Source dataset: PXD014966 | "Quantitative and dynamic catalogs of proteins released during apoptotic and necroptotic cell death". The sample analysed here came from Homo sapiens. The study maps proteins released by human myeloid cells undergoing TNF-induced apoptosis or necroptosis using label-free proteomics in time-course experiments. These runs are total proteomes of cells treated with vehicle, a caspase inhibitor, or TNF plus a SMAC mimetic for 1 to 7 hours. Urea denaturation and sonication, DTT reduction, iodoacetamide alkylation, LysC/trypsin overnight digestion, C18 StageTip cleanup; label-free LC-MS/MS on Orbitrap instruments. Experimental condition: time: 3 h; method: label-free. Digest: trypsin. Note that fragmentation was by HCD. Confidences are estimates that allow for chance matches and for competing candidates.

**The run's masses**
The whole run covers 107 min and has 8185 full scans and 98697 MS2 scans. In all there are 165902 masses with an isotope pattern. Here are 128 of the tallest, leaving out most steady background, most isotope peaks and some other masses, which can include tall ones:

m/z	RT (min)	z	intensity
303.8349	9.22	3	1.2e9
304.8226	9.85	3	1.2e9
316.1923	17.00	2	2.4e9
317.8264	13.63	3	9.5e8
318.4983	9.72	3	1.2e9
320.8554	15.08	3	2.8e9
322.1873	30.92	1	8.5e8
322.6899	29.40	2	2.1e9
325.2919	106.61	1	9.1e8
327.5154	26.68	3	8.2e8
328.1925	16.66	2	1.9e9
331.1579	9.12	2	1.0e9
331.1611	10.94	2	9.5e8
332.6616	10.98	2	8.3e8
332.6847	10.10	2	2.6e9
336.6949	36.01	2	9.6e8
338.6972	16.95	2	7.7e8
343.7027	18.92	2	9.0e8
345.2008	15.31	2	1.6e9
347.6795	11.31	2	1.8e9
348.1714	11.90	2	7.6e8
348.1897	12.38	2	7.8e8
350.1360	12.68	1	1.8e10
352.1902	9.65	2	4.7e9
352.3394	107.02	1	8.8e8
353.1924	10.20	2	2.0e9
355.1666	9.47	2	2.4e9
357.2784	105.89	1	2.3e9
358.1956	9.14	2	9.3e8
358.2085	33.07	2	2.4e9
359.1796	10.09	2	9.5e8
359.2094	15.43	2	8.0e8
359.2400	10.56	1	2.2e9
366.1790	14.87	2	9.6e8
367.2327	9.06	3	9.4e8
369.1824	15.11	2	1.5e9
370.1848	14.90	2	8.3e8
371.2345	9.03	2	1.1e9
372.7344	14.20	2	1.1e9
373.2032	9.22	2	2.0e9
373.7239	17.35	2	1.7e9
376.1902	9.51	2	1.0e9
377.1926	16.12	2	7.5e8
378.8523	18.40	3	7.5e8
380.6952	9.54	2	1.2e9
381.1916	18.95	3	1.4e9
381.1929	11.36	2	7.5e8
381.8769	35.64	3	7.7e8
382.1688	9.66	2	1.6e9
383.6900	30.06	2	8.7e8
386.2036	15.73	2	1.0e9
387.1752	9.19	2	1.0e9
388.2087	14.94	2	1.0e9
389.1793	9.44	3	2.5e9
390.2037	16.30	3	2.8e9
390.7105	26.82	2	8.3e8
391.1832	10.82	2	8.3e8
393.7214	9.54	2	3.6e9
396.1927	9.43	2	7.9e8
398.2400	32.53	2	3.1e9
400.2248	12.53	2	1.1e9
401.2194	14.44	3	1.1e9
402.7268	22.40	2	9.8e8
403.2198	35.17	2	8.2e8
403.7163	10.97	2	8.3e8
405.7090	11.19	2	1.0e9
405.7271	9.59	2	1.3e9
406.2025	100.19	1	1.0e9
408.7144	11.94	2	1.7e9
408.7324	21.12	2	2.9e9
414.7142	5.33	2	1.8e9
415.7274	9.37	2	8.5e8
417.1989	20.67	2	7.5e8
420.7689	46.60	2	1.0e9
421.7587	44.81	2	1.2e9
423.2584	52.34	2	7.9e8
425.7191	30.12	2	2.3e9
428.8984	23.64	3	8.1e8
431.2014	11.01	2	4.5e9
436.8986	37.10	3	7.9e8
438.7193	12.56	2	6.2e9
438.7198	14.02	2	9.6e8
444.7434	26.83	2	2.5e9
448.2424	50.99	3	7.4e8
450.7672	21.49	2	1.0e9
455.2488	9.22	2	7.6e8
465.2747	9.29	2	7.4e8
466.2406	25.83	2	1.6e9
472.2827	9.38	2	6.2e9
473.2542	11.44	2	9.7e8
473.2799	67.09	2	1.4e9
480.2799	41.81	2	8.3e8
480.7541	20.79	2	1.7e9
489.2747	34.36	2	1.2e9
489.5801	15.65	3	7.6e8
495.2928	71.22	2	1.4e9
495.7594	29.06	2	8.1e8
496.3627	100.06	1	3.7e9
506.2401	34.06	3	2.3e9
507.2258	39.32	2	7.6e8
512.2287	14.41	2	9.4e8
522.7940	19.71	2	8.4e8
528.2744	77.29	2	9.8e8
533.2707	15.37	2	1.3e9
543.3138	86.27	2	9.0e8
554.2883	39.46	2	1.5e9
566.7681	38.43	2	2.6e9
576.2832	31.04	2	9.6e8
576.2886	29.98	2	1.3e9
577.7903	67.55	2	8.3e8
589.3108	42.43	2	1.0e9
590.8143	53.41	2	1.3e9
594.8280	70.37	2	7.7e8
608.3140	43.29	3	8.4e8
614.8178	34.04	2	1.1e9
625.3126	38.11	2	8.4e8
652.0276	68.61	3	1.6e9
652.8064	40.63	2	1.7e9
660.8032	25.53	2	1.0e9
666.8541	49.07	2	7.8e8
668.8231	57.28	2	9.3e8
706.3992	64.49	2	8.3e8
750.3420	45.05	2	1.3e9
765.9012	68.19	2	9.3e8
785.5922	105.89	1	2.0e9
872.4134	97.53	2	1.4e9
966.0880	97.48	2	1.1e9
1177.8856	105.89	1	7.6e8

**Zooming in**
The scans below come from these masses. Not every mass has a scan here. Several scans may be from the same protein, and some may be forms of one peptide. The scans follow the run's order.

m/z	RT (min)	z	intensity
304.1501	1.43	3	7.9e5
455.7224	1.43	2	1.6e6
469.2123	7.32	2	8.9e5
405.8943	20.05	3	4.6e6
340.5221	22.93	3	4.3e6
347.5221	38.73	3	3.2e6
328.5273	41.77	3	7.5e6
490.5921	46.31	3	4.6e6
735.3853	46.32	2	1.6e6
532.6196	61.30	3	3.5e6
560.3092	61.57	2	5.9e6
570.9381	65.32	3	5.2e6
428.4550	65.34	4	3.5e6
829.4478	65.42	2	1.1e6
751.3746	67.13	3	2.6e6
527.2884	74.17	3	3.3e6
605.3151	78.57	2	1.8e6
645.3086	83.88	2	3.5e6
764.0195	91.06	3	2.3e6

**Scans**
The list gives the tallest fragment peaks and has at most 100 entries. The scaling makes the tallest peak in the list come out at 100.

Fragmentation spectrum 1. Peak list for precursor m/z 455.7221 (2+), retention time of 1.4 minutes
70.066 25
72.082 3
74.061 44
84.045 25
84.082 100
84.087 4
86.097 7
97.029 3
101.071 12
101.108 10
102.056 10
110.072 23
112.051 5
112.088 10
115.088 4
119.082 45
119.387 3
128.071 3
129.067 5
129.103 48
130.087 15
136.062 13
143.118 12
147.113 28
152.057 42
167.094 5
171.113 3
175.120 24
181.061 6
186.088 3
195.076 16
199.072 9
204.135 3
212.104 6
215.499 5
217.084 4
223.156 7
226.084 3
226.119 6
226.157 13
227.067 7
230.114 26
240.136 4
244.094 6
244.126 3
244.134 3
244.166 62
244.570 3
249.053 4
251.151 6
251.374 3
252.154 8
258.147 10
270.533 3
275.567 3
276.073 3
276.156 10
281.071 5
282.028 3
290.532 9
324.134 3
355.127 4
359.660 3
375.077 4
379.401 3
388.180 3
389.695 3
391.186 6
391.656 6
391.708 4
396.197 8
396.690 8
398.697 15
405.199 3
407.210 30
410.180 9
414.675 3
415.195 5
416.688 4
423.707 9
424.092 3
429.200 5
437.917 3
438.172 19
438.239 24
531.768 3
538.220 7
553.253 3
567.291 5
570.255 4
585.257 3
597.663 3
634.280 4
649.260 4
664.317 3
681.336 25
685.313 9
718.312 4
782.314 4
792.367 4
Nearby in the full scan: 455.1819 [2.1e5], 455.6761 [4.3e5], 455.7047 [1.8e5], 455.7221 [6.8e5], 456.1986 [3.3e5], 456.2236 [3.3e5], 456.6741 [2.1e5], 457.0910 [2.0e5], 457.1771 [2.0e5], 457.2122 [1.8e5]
Proposed sequence: TQNEGHPK [99%]
Peak labels: imm(P) = 70.07; a1+ = 74.06; imm(E-H2O) = 84.05; imm(K-NH3) = 84.08; imm(Q) = 101.07; imm(K) = 101.11; imm(E) = 102.06; imm(H) = 110.07; y1-H2O+ = 129.10; y1-NH3+ = 130.09; y1+ = 147.11; b2-H2O+ = 212.10; y2-H2O+ = 226.16; b2+ = 230.11; y2+ = 244.17; internal-EGH = 324.13; y7-H2O++ = 396.20; y7-NH3++ = 396.69; y7++ = 405.20; internal-NEGH = 438.17; y5+ = 567.29; y6+ = 681.34; y7-NH3+ = 792.37

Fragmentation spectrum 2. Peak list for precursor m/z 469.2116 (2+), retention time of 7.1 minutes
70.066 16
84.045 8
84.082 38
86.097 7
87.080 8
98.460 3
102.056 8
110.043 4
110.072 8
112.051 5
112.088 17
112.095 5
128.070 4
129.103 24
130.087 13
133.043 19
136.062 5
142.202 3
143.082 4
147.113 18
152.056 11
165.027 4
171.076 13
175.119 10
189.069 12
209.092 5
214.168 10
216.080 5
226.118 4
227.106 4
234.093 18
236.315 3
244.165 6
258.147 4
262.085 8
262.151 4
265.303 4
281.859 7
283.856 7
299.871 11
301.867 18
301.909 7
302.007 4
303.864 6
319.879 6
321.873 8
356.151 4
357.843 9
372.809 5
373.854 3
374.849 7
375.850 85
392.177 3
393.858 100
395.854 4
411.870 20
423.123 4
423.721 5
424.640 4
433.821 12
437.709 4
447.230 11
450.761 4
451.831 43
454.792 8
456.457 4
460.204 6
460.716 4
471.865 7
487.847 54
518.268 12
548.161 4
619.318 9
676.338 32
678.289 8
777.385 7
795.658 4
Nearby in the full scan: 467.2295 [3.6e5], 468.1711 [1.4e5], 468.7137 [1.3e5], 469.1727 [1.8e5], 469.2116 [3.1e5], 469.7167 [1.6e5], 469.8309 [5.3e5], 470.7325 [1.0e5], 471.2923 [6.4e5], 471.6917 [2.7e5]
Proposed sequence: C(cam)TGTAANSR [99%]
Peak labels: imm(R-NH3) = 112.09; a1+ = 133.04; y1+ = 175.12; a2+ = 234.09; b2+ = 262.09; y2+ = 262.15; y4+ = 447.23; precursor-H2O++ = 460.20; y5+ = 518.27; y6+ = 619.32; y7+ = 676.34; y8+ = 777.39

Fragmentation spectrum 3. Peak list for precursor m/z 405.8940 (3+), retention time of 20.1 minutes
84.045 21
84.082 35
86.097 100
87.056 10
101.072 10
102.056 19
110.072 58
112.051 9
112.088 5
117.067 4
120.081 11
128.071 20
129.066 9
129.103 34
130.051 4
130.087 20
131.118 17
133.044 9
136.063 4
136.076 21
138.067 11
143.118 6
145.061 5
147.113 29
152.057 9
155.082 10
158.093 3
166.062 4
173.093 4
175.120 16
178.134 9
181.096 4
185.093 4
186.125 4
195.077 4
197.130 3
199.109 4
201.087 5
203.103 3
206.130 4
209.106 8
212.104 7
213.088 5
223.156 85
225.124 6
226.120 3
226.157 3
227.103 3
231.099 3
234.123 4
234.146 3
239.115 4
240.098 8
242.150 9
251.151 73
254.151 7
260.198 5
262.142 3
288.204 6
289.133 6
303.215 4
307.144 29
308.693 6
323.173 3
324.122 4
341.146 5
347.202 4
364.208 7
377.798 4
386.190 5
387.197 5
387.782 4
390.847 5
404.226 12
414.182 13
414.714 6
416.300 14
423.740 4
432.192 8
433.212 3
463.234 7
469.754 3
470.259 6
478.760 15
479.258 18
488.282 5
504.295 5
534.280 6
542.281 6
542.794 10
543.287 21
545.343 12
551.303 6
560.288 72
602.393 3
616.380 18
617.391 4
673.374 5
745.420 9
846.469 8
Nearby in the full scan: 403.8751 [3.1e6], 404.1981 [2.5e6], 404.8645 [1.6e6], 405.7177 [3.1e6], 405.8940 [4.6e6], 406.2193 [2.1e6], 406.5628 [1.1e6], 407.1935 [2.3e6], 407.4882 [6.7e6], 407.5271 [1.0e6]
Proposed sequence: LQQTEAELRK [99%]
Peak labels: imm(E-H2O) = 84.05; imm(K-NH3) = 84.08; imm(L/I) = 86.10; imm(Q) = 101.07; imm(E) = 102.06; imm(R-NH3) = 112.09; y1-H2O+ = 129.10; y1-NH3+ = 130.09; y1+ = 147.11; b2-NH3+ = 225.12; b2+ = 242.15; y2+ = 303.22; y5++ = 308.69; y6-H2O++ = 364.21; y3+ = 416.30; y7++ = 423.74; y8-H2O++ = 478.76; y8-NH3++ = 479.26; y9-H2O++ = 542.79; y9-NH3++ = 543.29; y4+ = 545.34; y5+ = 616.38; y6+ = 745.42; y7+ = 846.47
Probable second peptide in the scan: HLPGVC(cam)K/2 at m/z 405.72, with b2+ = 251.15; y2+ = 307.14; y4+ = 463.23; b5+ = 504.30; y5+ = 560.29; y6+ = 673.37

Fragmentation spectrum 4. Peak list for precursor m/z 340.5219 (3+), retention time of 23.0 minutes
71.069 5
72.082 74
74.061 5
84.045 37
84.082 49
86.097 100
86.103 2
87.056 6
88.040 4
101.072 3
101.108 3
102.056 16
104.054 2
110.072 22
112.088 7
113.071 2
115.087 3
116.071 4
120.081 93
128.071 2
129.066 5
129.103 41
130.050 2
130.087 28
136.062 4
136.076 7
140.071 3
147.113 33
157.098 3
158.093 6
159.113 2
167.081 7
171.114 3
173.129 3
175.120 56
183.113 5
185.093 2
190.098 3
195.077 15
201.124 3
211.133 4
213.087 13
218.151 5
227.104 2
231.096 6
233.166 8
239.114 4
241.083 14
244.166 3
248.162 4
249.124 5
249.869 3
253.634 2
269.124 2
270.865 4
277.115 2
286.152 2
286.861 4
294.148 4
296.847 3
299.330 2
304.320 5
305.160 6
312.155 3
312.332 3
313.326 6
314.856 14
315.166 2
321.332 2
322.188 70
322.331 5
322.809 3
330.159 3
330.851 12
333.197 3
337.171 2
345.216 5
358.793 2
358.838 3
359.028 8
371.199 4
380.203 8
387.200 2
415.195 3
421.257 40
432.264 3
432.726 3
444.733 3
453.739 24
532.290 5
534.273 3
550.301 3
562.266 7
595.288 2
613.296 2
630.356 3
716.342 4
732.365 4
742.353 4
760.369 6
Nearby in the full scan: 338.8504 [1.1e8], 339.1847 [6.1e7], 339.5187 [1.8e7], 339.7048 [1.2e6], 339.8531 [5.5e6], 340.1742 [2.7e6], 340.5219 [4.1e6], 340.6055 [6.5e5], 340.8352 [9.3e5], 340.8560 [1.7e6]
Proposed sequence: LFEREPTK [99%]
Peak labels: y1++ = 74.06; imm(E-H2O) = 84.05; imm(K-NH3) = 84.08; imm(L/I) = 86.10; imm(K) = 101.11; imm(E) = 102.06; imm(R-NH3) = 112.09; y2-NH3++ = 116.07; imm(F) = 120.08; y1-H2O+ = 129.10; y1-NH3+ = 130.09; y1+ = 147.11; a2+ = 233.17; y2+ = 248.16; y3+ = 345.22; y6-H2O++ = 371.20; y6++ = 380.20; internal-ERE = 415.20; y7-H2O++ = 444.73; y7++ = 453.74; internal-FERE = 562.27; y5+ = 630.36

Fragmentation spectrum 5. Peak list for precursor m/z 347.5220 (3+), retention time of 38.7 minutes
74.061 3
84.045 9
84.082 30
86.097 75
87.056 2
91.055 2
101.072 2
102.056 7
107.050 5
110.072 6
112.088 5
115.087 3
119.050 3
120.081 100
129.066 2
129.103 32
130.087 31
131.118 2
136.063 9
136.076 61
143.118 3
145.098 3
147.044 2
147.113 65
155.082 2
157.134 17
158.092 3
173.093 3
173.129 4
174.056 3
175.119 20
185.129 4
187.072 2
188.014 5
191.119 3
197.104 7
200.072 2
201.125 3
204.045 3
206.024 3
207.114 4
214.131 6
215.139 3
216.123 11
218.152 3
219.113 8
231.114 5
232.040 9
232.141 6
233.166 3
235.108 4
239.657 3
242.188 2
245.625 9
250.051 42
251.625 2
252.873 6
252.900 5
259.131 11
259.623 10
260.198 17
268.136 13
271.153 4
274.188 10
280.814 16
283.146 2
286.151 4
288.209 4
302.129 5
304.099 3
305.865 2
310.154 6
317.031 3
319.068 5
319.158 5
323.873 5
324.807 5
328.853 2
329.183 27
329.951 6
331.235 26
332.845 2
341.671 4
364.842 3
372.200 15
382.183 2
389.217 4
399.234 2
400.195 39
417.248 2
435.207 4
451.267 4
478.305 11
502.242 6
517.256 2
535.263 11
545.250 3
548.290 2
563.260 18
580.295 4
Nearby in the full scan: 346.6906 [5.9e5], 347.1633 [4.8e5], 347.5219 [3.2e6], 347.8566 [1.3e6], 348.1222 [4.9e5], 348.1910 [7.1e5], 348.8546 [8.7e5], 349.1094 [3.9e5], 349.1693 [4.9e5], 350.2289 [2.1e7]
Proposed sequence: GRGEYFAIK [99%]
Peak labels: y1++ = 74.06; imm(E-H2O) = 84.05; imm(K-NH3) = 84.08; imm(L/I) = 86.10; imm(E) = 102.06; imm(R-NH3) = 112.09; imm(F) = 120.08; y1-H2O+ = 129.10; y1-NH3+ = 130.09; imm(Y) = 136.08; y1+ = 147.11; internal-AI-CO = 157.13; internal-AI = 185.13; internal-GE = 187.07; internal-FA-CO = 191.12; b2-NH3+ = 197.10; b2+ = 214.13; internal-FA = 219.11; y4++ = 239.66; y2-H2O+ = 242.19; y2+ = 260.20; b3+ = 271.15; y3+ = 331.24; a4+ = 372.20; b4-H2O+ = 382.18; b4+ = 400.20; y4+ = 478.31; a5+ = 535.26; b5-H2O+ = 545.25; b5+ = 563.26

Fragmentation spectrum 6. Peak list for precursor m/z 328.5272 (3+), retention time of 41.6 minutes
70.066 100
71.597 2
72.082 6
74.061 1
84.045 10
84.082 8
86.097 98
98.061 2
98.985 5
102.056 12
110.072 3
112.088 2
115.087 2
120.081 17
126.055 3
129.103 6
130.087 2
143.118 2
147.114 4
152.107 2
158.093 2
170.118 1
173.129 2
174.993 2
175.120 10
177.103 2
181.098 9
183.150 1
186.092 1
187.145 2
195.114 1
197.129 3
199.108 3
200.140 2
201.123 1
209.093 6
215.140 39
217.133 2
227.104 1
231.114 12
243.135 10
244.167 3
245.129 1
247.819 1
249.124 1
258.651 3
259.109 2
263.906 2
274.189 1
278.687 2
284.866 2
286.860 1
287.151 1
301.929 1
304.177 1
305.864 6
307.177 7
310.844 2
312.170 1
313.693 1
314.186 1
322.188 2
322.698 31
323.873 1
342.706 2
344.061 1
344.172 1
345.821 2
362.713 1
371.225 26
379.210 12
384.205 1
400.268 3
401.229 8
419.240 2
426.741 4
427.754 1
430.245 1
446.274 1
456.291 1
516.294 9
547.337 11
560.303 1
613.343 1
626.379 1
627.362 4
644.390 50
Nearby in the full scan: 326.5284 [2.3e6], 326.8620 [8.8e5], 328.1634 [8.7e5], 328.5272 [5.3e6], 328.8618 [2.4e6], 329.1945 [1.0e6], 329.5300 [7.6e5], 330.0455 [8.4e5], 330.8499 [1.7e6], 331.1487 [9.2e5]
Proposed sequence: LEPPFRPK [99%]
Peak labels: imm(P) = 70.07; y1++ = 74.06; imm(E-H2O) = 84.05; imm(K-NH3) = 84.08; imm(L/I) = 86.10; imm(E) = 102.06; imm(R-NH3) = 112.09; imm(F) = 120.08; y1-H2O+ = 129.10; y1-NH3+ = 130.09; y1+ = 147.11; internal-PP = 195.11; internal-EP-CO = 199.11; internal-EP-H2O = 209.09; a2+ = 215.14; internal-PF-CO = 217.13; internal-EP = 227.10; b2+ = 243.14; y2+ = 244.17; internal-PF = 245.13; y6+++ = 247.82; internal-FR = 304.18; y5-NH3++ = 314.19; y5++ = 322.70; y6-NH3++ = 362.71; y6++ = 371.23; y3+ = 400.27; internal-PFR = 401.23; b7++ = 419.24; y7-H2O++ = 426.74; y4+ = 547.34; y5-NH3+ = 627.36; y5+ = 644.39

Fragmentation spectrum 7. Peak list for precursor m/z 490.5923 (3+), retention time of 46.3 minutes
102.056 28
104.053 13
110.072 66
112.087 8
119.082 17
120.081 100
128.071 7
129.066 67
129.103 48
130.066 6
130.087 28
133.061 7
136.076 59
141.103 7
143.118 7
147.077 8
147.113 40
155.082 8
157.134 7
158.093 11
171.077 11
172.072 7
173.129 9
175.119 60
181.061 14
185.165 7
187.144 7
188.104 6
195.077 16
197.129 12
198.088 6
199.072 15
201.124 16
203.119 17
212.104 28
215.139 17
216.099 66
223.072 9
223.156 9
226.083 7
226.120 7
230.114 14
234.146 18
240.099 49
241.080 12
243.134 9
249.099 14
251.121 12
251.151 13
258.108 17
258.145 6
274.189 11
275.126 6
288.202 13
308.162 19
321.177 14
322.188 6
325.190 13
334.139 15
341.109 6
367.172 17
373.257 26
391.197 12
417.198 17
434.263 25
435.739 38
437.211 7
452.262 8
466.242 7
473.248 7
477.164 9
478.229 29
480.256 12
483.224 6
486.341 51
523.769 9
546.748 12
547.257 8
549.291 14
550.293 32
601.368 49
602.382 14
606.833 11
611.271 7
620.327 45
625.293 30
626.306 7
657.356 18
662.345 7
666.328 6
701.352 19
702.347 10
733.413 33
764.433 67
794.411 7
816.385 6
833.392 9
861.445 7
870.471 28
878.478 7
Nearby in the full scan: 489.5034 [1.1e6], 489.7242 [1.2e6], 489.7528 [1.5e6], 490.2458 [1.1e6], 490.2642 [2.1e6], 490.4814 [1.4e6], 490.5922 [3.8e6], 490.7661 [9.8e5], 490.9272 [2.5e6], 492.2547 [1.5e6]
Proposed sequence: EQITQHIADLSSK [99%]
Peak labels: a1+ = 102.06; imm(H) = 110.07; y1-H2O+ = 129.10; y1-NH3+ = 130.09; y1+ = 147.11; a2+ = 230.11; y2+ = 234.15; b2-H2O+ = 240.10; b2-NH3+ = 241.08; b2+ = 258.11; y3+ = 321.18; internal-HIA = 322.19; internal-TQH = 367.17; y4+ = 434.26; y8++ = 435.74; internal-ITQH = 480.26; y5+ = 549.29; y10++ = 550.29; y11++ = 606.83; y6+ = 620.33; y12-NH3++ = 662.35; y7+ = 733.41; y8+ = 870.47

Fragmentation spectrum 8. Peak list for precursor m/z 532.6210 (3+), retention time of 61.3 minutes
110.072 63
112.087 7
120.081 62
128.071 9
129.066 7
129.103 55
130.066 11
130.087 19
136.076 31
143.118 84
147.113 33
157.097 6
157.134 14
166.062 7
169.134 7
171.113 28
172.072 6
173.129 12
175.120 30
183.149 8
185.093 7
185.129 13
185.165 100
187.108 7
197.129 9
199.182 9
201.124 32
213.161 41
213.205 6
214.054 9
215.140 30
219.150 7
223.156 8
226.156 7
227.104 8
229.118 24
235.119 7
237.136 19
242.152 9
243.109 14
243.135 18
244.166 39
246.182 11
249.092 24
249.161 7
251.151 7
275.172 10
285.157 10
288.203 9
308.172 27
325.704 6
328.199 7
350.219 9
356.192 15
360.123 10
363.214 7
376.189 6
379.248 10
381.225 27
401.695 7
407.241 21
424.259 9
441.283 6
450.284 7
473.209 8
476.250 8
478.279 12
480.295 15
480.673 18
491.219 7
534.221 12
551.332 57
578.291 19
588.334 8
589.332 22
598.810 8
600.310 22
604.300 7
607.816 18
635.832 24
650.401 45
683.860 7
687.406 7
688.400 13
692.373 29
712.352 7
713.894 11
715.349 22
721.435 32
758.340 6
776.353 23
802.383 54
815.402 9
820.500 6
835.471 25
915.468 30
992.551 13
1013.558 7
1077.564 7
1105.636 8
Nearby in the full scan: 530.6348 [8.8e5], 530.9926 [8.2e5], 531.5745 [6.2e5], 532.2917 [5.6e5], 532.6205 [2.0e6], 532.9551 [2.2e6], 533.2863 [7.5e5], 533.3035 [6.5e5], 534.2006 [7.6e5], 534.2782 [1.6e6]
Proposed sequence: IETM(ox)LGDVAVAVHPK [99%]
Peak labels: imm(H) = 110.07; y1-H2O+ = 129.10; y1-NH3+ = 130.09; y1+ = 147.11; a2+ = 215.14; y2-H2O+ = 226.16; internal-AVA = 242.15; b2+ = 243.14; y2+ = 244.17; internal-AVH = 308.17; y6++ = 325.70; y3-H2O+ = 363.21; y3+ = 381.23; internal-VAVH = 407.24; b4-H2O+ = 473.21; y4+ = 480.30; b4+ = 491.22; y5+ = 551.33; b5+ = 604.30; y6+ = 650.40; b7-CH4SO+ = 712.35; y7+ = 721.44; b7-H2O+ = 758.34; b7+ = 776.35; y8+ = 820.50; y10+ = 992.55; y11+ = 1105.64
Probable second peptide in the scan: VEFVIETAR/2 at m/z 532.29, with y1+ = 175.12; b2+ = 229.12; b3+ = 376.19; y4+ = 476.25; y5+ = 589.33; y6+ = 688.40; y7+ = 835.47

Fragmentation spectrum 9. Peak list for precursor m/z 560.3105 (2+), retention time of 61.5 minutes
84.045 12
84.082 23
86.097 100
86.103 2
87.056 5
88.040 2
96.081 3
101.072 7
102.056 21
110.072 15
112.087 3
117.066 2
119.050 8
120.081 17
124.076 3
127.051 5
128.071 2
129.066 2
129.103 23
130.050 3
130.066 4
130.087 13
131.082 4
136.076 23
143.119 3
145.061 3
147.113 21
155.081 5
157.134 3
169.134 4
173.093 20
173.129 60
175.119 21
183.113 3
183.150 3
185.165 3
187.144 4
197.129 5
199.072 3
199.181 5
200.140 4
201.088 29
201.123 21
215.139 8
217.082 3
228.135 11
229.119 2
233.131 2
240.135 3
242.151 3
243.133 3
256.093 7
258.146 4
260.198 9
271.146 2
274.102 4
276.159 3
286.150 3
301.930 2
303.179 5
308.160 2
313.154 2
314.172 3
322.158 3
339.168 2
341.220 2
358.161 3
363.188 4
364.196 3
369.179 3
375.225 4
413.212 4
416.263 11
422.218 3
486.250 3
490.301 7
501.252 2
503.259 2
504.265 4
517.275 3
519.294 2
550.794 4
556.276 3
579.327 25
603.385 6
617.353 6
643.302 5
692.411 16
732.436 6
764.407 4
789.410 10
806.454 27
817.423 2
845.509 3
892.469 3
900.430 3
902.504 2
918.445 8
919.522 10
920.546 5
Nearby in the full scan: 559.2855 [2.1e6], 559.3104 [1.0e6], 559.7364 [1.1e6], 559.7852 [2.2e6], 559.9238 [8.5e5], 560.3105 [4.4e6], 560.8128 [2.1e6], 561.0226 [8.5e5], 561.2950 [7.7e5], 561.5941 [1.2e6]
Proposed sequence: AEINLYLQR [99%]
Peak labels: imm(E-H2O) = 84.05; imm(L/I) = 86.10; imm(N) = 87.06; imm(Q) = 101.07; imm(E) = 102.06; imm(R-NH3) = 112.09; imm(Y) = 136.08; a2+ = 173.09; y1+ = 175.12; b2+ = 201.09; y2-NH3+ = 286.15; y2+ = 303.18; b3+ = 314.17; internal-INL = 341.22; y3+ = 416.26; y4+ = 579.33; y5+ = 692.41; y6+ = 806.45; y7-NH3+ = 902.50
Probable second peptide in the scan: SLEGDLEDLK/2 at m/z 559.78, with y1+ = 147.11; b2+ = 201.12; y2+ = 260.20; y3+ = 375.23; y4+ = 504.27; y5+ = 617.35; y8+ = 918.45

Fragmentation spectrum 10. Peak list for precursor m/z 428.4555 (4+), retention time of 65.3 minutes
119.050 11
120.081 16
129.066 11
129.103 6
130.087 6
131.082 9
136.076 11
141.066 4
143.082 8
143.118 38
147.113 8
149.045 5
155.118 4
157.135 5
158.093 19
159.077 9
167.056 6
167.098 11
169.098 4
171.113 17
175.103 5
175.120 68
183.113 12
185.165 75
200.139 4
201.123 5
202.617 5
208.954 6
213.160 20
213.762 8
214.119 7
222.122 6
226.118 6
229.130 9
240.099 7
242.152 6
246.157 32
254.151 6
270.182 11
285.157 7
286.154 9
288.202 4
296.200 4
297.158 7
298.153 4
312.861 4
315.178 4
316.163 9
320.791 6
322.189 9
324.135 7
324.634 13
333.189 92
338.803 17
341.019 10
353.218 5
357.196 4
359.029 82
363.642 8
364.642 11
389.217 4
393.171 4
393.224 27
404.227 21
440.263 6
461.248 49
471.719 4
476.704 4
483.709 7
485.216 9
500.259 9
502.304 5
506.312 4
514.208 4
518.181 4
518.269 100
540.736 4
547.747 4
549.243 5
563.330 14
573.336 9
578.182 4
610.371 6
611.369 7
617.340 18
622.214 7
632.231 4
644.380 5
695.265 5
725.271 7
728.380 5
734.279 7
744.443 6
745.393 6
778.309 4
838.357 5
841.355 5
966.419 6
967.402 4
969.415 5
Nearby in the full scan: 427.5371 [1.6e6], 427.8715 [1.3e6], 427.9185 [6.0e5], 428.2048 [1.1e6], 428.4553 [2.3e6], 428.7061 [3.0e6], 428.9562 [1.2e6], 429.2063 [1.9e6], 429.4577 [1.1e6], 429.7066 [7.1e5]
Proposed sequence: VIGLSSDLQQVGGASAR with an iron(III) ion in place of three protons (+52.911 Da) (unlocalised) [90%]
Peak labels: internal-GA = 129.07; internal-AS-CO = 131.08; internal-AS-H2O = 141.07; internal-IG-CO = 143.12; y1-NH3+ = 158.09; internal-AS = 159.08; y3++ = 167.10; internal-IG = 171.11; y1+ = 175.12; internal-LS-H2O = 183.11; a2+ = 185.17; internal-LS = 201.12; y4++ = 202.62; b2+ = 213.16; internal-VGG = 214.12; y5-H2O++ = 222.12; y2-NH3+ = 229.13; internal-LQ = 242.15; y2+ = 246.16; b3+ = 270.18; internal-QVG = 285.16; y3-H2O+ = 315.18; y3-NH3+ = 316.16; y3+ = 333.19; y4+ = 404.23; y5+ = 461.25; y6-H2O+ = 500.26; y6+ = 518.27; y7+ = 617.34; b7+ = 725.27; y8+ = 745.39; b8+ = 838.36; b9+ = 966.42

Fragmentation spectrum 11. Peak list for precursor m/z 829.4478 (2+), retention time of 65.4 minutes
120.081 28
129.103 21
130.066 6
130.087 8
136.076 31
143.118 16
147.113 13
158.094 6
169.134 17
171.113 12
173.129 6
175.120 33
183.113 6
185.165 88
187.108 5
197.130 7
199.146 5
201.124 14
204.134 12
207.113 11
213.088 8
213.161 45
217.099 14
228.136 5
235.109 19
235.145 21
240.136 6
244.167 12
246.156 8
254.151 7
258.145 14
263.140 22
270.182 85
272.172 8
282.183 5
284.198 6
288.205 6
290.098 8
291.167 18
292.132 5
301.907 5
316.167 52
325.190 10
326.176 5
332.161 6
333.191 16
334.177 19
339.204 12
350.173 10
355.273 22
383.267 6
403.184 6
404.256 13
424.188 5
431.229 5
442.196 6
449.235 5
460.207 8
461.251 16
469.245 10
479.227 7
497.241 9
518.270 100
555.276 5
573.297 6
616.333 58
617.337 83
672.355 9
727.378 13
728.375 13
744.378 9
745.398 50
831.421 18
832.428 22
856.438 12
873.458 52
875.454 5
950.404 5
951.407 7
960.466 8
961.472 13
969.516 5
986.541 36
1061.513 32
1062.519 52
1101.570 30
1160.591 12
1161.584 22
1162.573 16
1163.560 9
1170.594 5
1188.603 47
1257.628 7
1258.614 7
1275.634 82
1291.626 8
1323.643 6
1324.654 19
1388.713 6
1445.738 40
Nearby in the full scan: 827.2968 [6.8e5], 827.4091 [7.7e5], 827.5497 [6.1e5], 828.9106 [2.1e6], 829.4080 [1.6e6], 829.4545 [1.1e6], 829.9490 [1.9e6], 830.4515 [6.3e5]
Relative to scan 10, this peptide measures about 52.91 Da lighter. The peaks in common include that scan's b3+, y1+, y2+, y3+, y5+, y6+, y7+ and y8+. Shifted by that mass: that scan's b7+ to 672.36.
Proposed sequence: VIGLSSDLQQVGGASAR [99%]
Peak labels: internal-IG-CO = 143.12; y1-NH3+ = 158.09; internal-IG = 171.11; internal-LS-CO = 173.13; y1+ = 175.12; internal-LS-H2O = 183.11; a2+ = 185.17; internal-LS = 201.12; b2+ = 213.16; internal-QV = 228.14; internal-GLS-H2O = 240.14; y2+ = 246.16; internal-GLS = 258.15; b3+ = 270.18; internal-IGL = 284.20; internal-SSD = 290.10; y3-NH3+ = 316.17; y3+ = 333.19; a4+ = 355.27; b4+ = 383.27; internal-LSSD = 403.18; y5+ = 461.25; y6+ = 518.27; y7+ = 617.34; b7+ = 672.36; y8-NH3+ = 728.38; y8+ = 745.40; y9-NH3+ = 856.44; y9+ = 873.46; y10-NH3+ = 969.52; y10+ = 986.54; y11+ = 1101.57; y12-H2O+ = 1170.59; y12+ = 1188.60; y13-H2O+ = 1257.63; y13-NH3+ = 1258.61; y13+ = 1275.63; y14+ = 1388.71; y15+ = 1445.74
Probable second peptide in the scan: FSVYVTESQPDLSGK/2 at m/z 828.91, with y1+ = 147.11; y2+ = 204.13; b2+ = 235.11; y3+ = 291.17; b3+ = 334.18; b4+ = 497.24; y6+ = 616.33; y8+ = 831.42; y9+ = 960.47; y10+ = 1061.51; y11+ = 1160.59; y12+ = 1323.64

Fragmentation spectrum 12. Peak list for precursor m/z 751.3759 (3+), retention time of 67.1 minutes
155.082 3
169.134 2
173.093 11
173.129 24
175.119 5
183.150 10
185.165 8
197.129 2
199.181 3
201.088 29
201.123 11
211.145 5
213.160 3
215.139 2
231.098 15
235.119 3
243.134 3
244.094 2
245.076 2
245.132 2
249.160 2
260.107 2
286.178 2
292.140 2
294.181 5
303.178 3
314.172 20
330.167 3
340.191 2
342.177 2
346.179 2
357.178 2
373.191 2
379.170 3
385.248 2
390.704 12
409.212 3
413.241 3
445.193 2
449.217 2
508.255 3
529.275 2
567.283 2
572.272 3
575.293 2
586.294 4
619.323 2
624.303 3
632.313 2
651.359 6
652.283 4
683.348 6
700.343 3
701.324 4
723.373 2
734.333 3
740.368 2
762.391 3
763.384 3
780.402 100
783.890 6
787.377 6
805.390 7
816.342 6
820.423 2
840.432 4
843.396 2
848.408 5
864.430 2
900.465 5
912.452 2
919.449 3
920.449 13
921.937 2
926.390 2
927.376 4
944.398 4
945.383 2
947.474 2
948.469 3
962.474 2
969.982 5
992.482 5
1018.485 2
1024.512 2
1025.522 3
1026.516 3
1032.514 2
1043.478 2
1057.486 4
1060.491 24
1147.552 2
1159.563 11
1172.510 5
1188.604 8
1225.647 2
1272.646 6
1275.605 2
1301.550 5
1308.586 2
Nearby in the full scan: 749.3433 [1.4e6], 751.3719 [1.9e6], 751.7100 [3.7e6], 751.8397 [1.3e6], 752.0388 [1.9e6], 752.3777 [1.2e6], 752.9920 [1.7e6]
Proposed sequence: AELVC(cam)LSGPHPVPDPPGPEGAR [99%]
Peak labels: internal-GP = 155.08; internal-PV-CO = 169.13; a2+ = 173.09; y1+ = 175.12; internal-LV-CO = 185.17; internal-PV = 197.13; b2+ = 201.09; internal-LV = 213.16; internal-EL-CO = 215.14; internal-PH = 235.12; internal-EL = 243.13; internal-VC(cam) = 260.11; a3+ = 286.18; internal-GPH = 292.14; y3+ = 303.18; b3+ = 314.17; y7++ = 342.18; internal-LVC(cam) = 373.19; a4+ = 385.25; y8++ = 390.70; b4+ = 413.24; y5+ = 529.28; y6+ = 586.29; y7+ = 683.35; y15++ = 740.37; y8-H2O+ = 762.39; y8+ = 780.40; y16++ = 783.89; y17++ = 840.43; y18++ = 920.45; y19++ = 969.98; y10+ = 992.48; y20++ = 1026.52; y12+ = 1188.60
Probable second peptide in the scan: SLEDLQDEYDFK/2 at m/z 751.34, with b2+ = 201.12; y2+ = 294.18; b3+ = 330.17; y3+ = 409.21; b4+ = 445.19; y4+ = 572.27; y6+ = 816.34; y7+ = 944.40; y8+ = 1057.49; y9+ = 1172.51; y10+ = 1301.55

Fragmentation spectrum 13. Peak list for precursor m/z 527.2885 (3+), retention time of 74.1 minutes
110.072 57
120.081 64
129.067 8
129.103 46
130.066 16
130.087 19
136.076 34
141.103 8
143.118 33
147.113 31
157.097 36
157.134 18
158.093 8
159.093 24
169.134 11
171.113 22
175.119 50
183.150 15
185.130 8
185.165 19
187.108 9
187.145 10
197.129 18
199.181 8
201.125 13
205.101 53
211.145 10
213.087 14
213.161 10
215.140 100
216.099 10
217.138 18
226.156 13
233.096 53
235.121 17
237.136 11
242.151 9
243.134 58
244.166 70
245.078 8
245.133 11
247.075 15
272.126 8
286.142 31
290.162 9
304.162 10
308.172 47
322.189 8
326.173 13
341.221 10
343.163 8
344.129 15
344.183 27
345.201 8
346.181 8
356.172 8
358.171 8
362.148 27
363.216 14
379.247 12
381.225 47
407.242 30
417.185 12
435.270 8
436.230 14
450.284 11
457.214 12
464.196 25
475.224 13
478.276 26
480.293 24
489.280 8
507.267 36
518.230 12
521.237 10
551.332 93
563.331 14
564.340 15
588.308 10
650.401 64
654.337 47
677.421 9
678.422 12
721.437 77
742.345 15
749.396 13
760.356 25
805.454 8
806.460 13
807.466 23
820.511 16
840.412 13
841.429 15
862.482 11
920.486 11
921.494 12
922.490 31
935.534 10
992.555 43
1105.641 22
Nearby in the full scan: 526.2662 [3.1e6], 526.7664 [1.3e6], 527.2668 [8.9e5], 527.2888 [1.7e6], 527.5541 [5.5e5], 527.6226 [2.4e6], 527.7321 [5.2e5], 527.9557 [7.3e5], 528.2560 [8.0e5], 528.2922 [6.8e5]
Relative to scan 8, the neutral mass is about 16.00 Da lighter. The peaks in common include scan 8's y3+, y4+, y5+, y6+, y7+, y8+, y10+ and y11+. Shifted by that mass: that scan's b4+ to 475.22, b5+ to 588.31, b7+ to 760.36.
Proposed sequence: IETMLGDVAVAVHPK [99%]
Peak labels: imm(H) = 110.07; y1-H2O+ = 129.10; y1-NH3+ = 130.09; y1+ = 147.11; a2+ = 215.14; y2-H2O+ = 226.16; internal-AVA = 242.15; b2+ = 243.13; y2+ = 244.17; internal-GDV = 272.13; internal-LGD = 286.14; internal-AVH = 308.17; b3-H2O+ = 326.17; internal-VAVA = 341.22; internal-GDVA = 343.16; b3+ = 344.18; internal-TML = 346.18; y3-H2O+ = 363.22; y3+ = 381.23; internal-VAVH = 407.24; internal-MLGD = 417.19; b4-H2O+ = 457.21; b4+ = 475.22; y4+ = 480.29; y5+ = 551.33; b5+ = 588.31; y6+ = 650.40; y7+ = 721.44; b7-H2O+ = 742.35; b7+ = 760.36; y8+ = 820.51; y9+ = 935.53; y10+ = 992.56; y11+ = 1105.64
Probable second peptide in the scan: MDELQLFR/2 at m/z 526.27, with y1+ = 175.12; b2+ = 247.08; y2+ = 322.19; y3+ = 435.27; y4+ = 563.33; y6+ = 805.45; y7+ = 920.49

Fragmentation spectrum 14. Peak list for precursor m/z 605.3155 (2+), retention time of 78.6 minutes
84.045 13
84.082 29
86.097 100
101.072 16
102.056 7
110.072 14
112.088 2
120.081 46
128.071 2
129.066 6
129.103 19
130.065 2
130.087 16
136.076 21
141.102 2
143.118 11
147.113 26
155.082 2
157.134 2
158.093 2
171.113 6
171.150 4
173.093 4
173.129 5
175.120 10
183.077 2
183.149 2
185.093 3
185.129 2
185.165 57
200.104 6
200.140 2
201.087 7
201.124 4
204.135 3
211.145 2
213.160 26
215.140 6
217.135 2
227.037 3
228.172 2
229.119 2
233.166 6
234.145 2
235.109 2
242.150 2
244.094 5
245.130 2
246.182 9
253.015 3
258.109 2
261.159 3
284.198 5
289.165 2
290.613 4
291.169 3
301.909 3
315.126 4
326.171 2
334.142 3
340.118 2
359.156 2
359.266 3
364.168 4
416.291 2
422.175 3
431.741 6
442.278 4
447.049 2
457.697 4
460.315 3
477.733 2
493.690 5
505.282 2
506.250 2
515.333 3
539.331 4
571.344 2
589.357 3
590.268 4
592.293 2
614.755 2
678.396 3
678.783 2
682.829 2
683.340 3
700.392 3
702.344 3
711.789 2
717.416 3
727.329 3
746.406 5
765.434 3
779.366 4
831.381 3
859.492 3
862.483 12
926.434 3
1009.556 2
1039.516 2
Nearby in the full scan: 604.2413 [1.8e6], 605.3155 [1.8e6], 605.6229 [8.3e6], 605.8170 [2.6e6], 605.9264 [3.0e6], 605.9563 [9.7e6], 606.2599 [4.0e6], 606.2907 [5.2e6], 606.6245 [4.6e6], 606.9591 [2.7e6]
Proposed sequence: AEFPSYLLGGR [99%]
Peak labels: imm(E-H2O) = 84.05; imm(L/I) = 86.10; imm(E) = 102.06; imm(R-NH3) = 112.09; imm(F) = 120.08; imm(Y) = 136.08; y1-NH3+ = 158.09; a2+ = 173.09; y1+ = 175.12; b2-H2O+ = 183.08; b2+ = 201.09; internal-LLG = 284.20; y3+ = 289.17; y8++ = 431.74; y9++ = 505.28; y5+ = 515.33; y6+ = 678.40; y7+ = 765.43; y8+ = 862.48; y9+ = 1009.56

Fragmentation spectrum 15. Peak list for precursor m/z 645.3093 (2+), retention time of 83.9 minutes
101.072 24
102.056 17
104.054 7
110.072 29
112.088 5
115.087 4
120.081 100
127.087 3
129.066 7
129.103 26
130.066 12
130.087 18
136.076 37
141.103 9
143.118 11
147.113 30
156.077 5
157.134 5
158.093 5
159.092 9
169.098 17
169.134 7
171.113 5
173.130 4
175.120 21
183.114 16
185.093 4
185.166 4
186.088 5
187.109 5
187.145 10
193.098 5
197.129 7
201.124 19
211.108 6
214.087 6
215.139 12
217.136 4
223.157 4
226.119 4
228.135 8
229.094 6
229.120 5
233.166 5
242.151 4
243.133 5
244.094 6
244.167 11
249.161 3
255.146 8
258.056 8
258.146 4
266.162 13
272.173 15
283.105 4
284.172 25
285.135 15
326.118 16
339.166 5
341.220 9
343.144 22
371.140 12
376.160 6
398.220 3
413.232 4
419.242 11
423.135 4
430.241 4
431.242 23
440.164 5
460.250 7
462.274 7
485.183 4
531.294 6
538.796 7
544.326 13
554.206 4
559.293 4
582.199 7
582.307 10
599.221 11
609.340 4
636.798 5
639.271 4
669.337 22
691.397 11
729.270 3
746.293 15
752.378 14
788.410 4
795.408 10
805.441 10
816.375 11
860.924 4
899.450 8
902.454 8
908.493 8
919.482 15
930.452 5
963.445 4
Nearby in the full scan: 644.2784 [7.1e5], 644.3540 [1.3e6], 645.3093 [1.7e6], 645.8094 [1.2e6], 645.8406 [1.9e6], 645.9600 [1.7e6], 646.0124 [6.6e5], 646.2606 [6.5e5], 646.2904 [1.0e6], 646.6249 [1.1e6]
Proposed sequence: C(cam)N(-nh3)INNFIFHK [75%]
Peak labels: imm(H) = 110.07; imm(F) = 120.08; y1-H2O+ = 129.10; y1-NH3+ = 130.09; y1+ = 147.11; b2+ = 258.06; y2-H2O+ = 266.16; y2+ = 284.17; a3+ = 343.14; b3+ = 371.14; internal-NNF = 376.16; internal-IFH = 398.22; y3-H2O+ = 413.23; y3+ = 431.24; b4+ = 485.18; y4+ = 544.33; b5-NH3+ = 582.20; b5+ = 599.22; precursor-NH3++ = 636.80; y5+ = 691.40; b6-NH3+ = 729.27; b6+ = 746.29; y6-NH3+ = 788.41; y6+ = 805.44; y7-NH3+ = 902.45; y7+ = 919.48

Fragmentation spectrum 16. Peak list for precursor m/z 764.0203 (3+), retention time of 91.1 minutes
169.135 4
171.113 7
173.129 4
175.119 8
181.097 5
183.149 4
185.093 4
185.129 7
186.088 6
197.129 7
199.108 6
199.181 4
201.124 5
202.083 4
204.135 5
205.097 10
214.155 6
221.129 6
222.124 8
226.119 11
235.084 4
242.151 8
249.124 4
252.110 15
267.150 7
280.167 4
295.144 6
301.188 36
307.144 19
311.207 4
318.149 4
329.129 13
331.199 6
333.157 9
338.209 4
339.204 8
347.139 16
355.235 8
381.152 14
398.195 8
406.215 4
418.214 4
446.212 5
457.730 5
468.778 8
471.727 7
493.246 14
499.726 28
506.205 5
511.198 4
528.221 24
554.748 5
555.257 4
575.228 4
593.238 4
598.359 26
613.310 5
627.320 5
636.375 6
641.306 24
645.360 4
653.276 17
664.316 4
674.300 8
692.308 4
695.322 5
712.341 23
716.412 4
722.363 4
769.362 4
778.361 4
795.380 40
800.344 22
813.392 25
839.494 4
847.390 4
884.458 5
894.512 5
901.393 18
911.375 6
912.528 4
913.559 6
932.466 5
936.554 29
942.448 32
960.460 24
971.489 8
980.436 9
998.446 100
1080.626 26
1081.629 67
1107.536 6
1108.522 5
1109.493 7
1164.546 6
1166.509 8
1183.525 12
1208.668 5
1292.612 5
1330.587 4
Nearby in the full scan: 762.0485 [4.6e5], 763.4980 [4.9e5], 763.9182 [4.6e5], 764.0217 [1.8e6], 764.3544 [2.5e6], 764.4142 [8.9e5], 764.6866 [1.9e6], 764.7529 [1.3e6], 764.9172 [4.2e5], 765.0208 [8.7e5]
Proposed sequence: NHEFIATFFGQPTFC(cam)SVC(cam)K [99%]
Peak labels: internal-PT-CO = 171.11; internal-PT-H2O = 181.10; internal-IA = 185.13; internal-GQ = 186.09; internal-PT = 199.11; internal-FG = 205.10; internal-TF-CO = 221.13; internal-QP = 226.12; b2-NH3+ = 235.08; internal-TF = 249.12; b2+ = 252.11; internal-FF-CO = 267.15; internal-FF = 295.14; y2+ = 307.14; internal-C(cam)SV-H2O = 329.13; internal-FGQ = 333.16; internal-C(cam)SV = 347.14; b3+ = 381.15; b7-H2O++ = 398.20; y3+ = 406.22; b8-H2O++ = 471.73; y4+ = 493.25; y8++ = 499.73; internal-PTFC(cam) = 506.21; b4-NH3+ = 511.20; b4+ = 528.22; y9-H2O++ = 554.75; internal-PTFC(cam)S = 593.24; a5+ = 613.31; b5+ = 641.31; y5+ = 653.28; internal-PTFC(cam)SV = 692.31; b6+ = 712.34; b7-H2O+ = 795.38; y6+ = 800.34; b7+ = 813.39; y7+ = 901.39; a8+ = 932.47; b8-H2O+ = 942.45; b8+ = 960.46; y8-H2O+ = 980.44; y8+ = 998.45; b9+ = 1107.54; b10+ = 1164.55; y10-NH3+ = 1166.51; y10+ = 1183.53; b11+ = 1292.61; y11+ = 1330.59

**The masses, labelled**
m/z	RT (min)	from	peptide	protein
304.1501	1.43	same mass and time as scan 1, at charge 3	TQNEGHPK	FKBP7
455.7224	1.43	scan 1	TQNEGHPK	FKBP7
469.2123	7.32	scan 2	C(cam)TGTAANSR	PRKCD
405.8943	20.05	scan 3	LQQTEAELRK	VARS1
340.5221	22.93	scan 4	LFEREPTK	PRKCD
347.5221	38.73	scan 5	GRGEYFAIK	PRKCD
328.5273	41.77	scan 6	LEPPFRPK	PRKCD
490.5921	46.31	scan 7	EQITQHIADLSSK	LIG3
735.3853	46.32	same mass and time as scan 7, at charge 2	EQITQHIADLSSK	LIG3
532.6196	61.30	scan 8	IETM(ox)LGDVAVAVHPK	VARS1
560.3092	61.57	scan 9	AEINLYLQR	FKBP7
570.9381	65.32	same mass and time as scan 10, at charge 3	VIGLSSDLQQVGGASAR + an iron(III) ion in place of three protons (+52.911 Da) (site open)	EIF3F
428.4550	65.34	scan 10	VIGLSSDLQQVGGASAR + an iron(III) ion in place of three protons (+52.911 Da) (site open)	EIF3F
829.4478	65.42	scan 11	VIGLSSDLQQVGGASAR	EIF3F
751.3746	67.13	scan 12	AELVC(cam)LSGPHPVPDPPGPEGAR	OVCA2
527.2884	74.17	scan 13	IETMLGDVAVAVHPK	VARS1
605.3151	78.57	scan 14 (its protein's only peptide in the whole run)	AEFPSYLLGGR	NIPBL (rests on one peptide)
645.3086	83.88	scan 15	C(cam)N(-nh3)INNFIFHK (uncertain)	PRKCD, if the peptide is right
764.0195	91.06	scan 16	NHEFIATFFGQPTFC(cam)SVC(cam)K	PRKCD

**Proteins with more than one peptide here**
- Scans 1 and 9: 2 peptides of Peptidyl-prolyl cis-trans isomerase FKBP7 (FKBP7, Q9Y680). These scans cover residues 76-83 and 168-176 of its 222 residues.
- Scans 2, 4, 5, 6 and 16: 5 peptides of Protein kinase C delta type (PRKCD, Q05655). These scans cover residues 158-176, 208-216, 370-378, 582-589 and 616-623 of its 676 residues. Scan 15 may belong here too.
- Scans 3, 8 and 13: 2 peptides of Valine--tRNA ligase (VARS1, P26640). These scans cover residues 538-552 and 1243-1252 of its 1264 residues.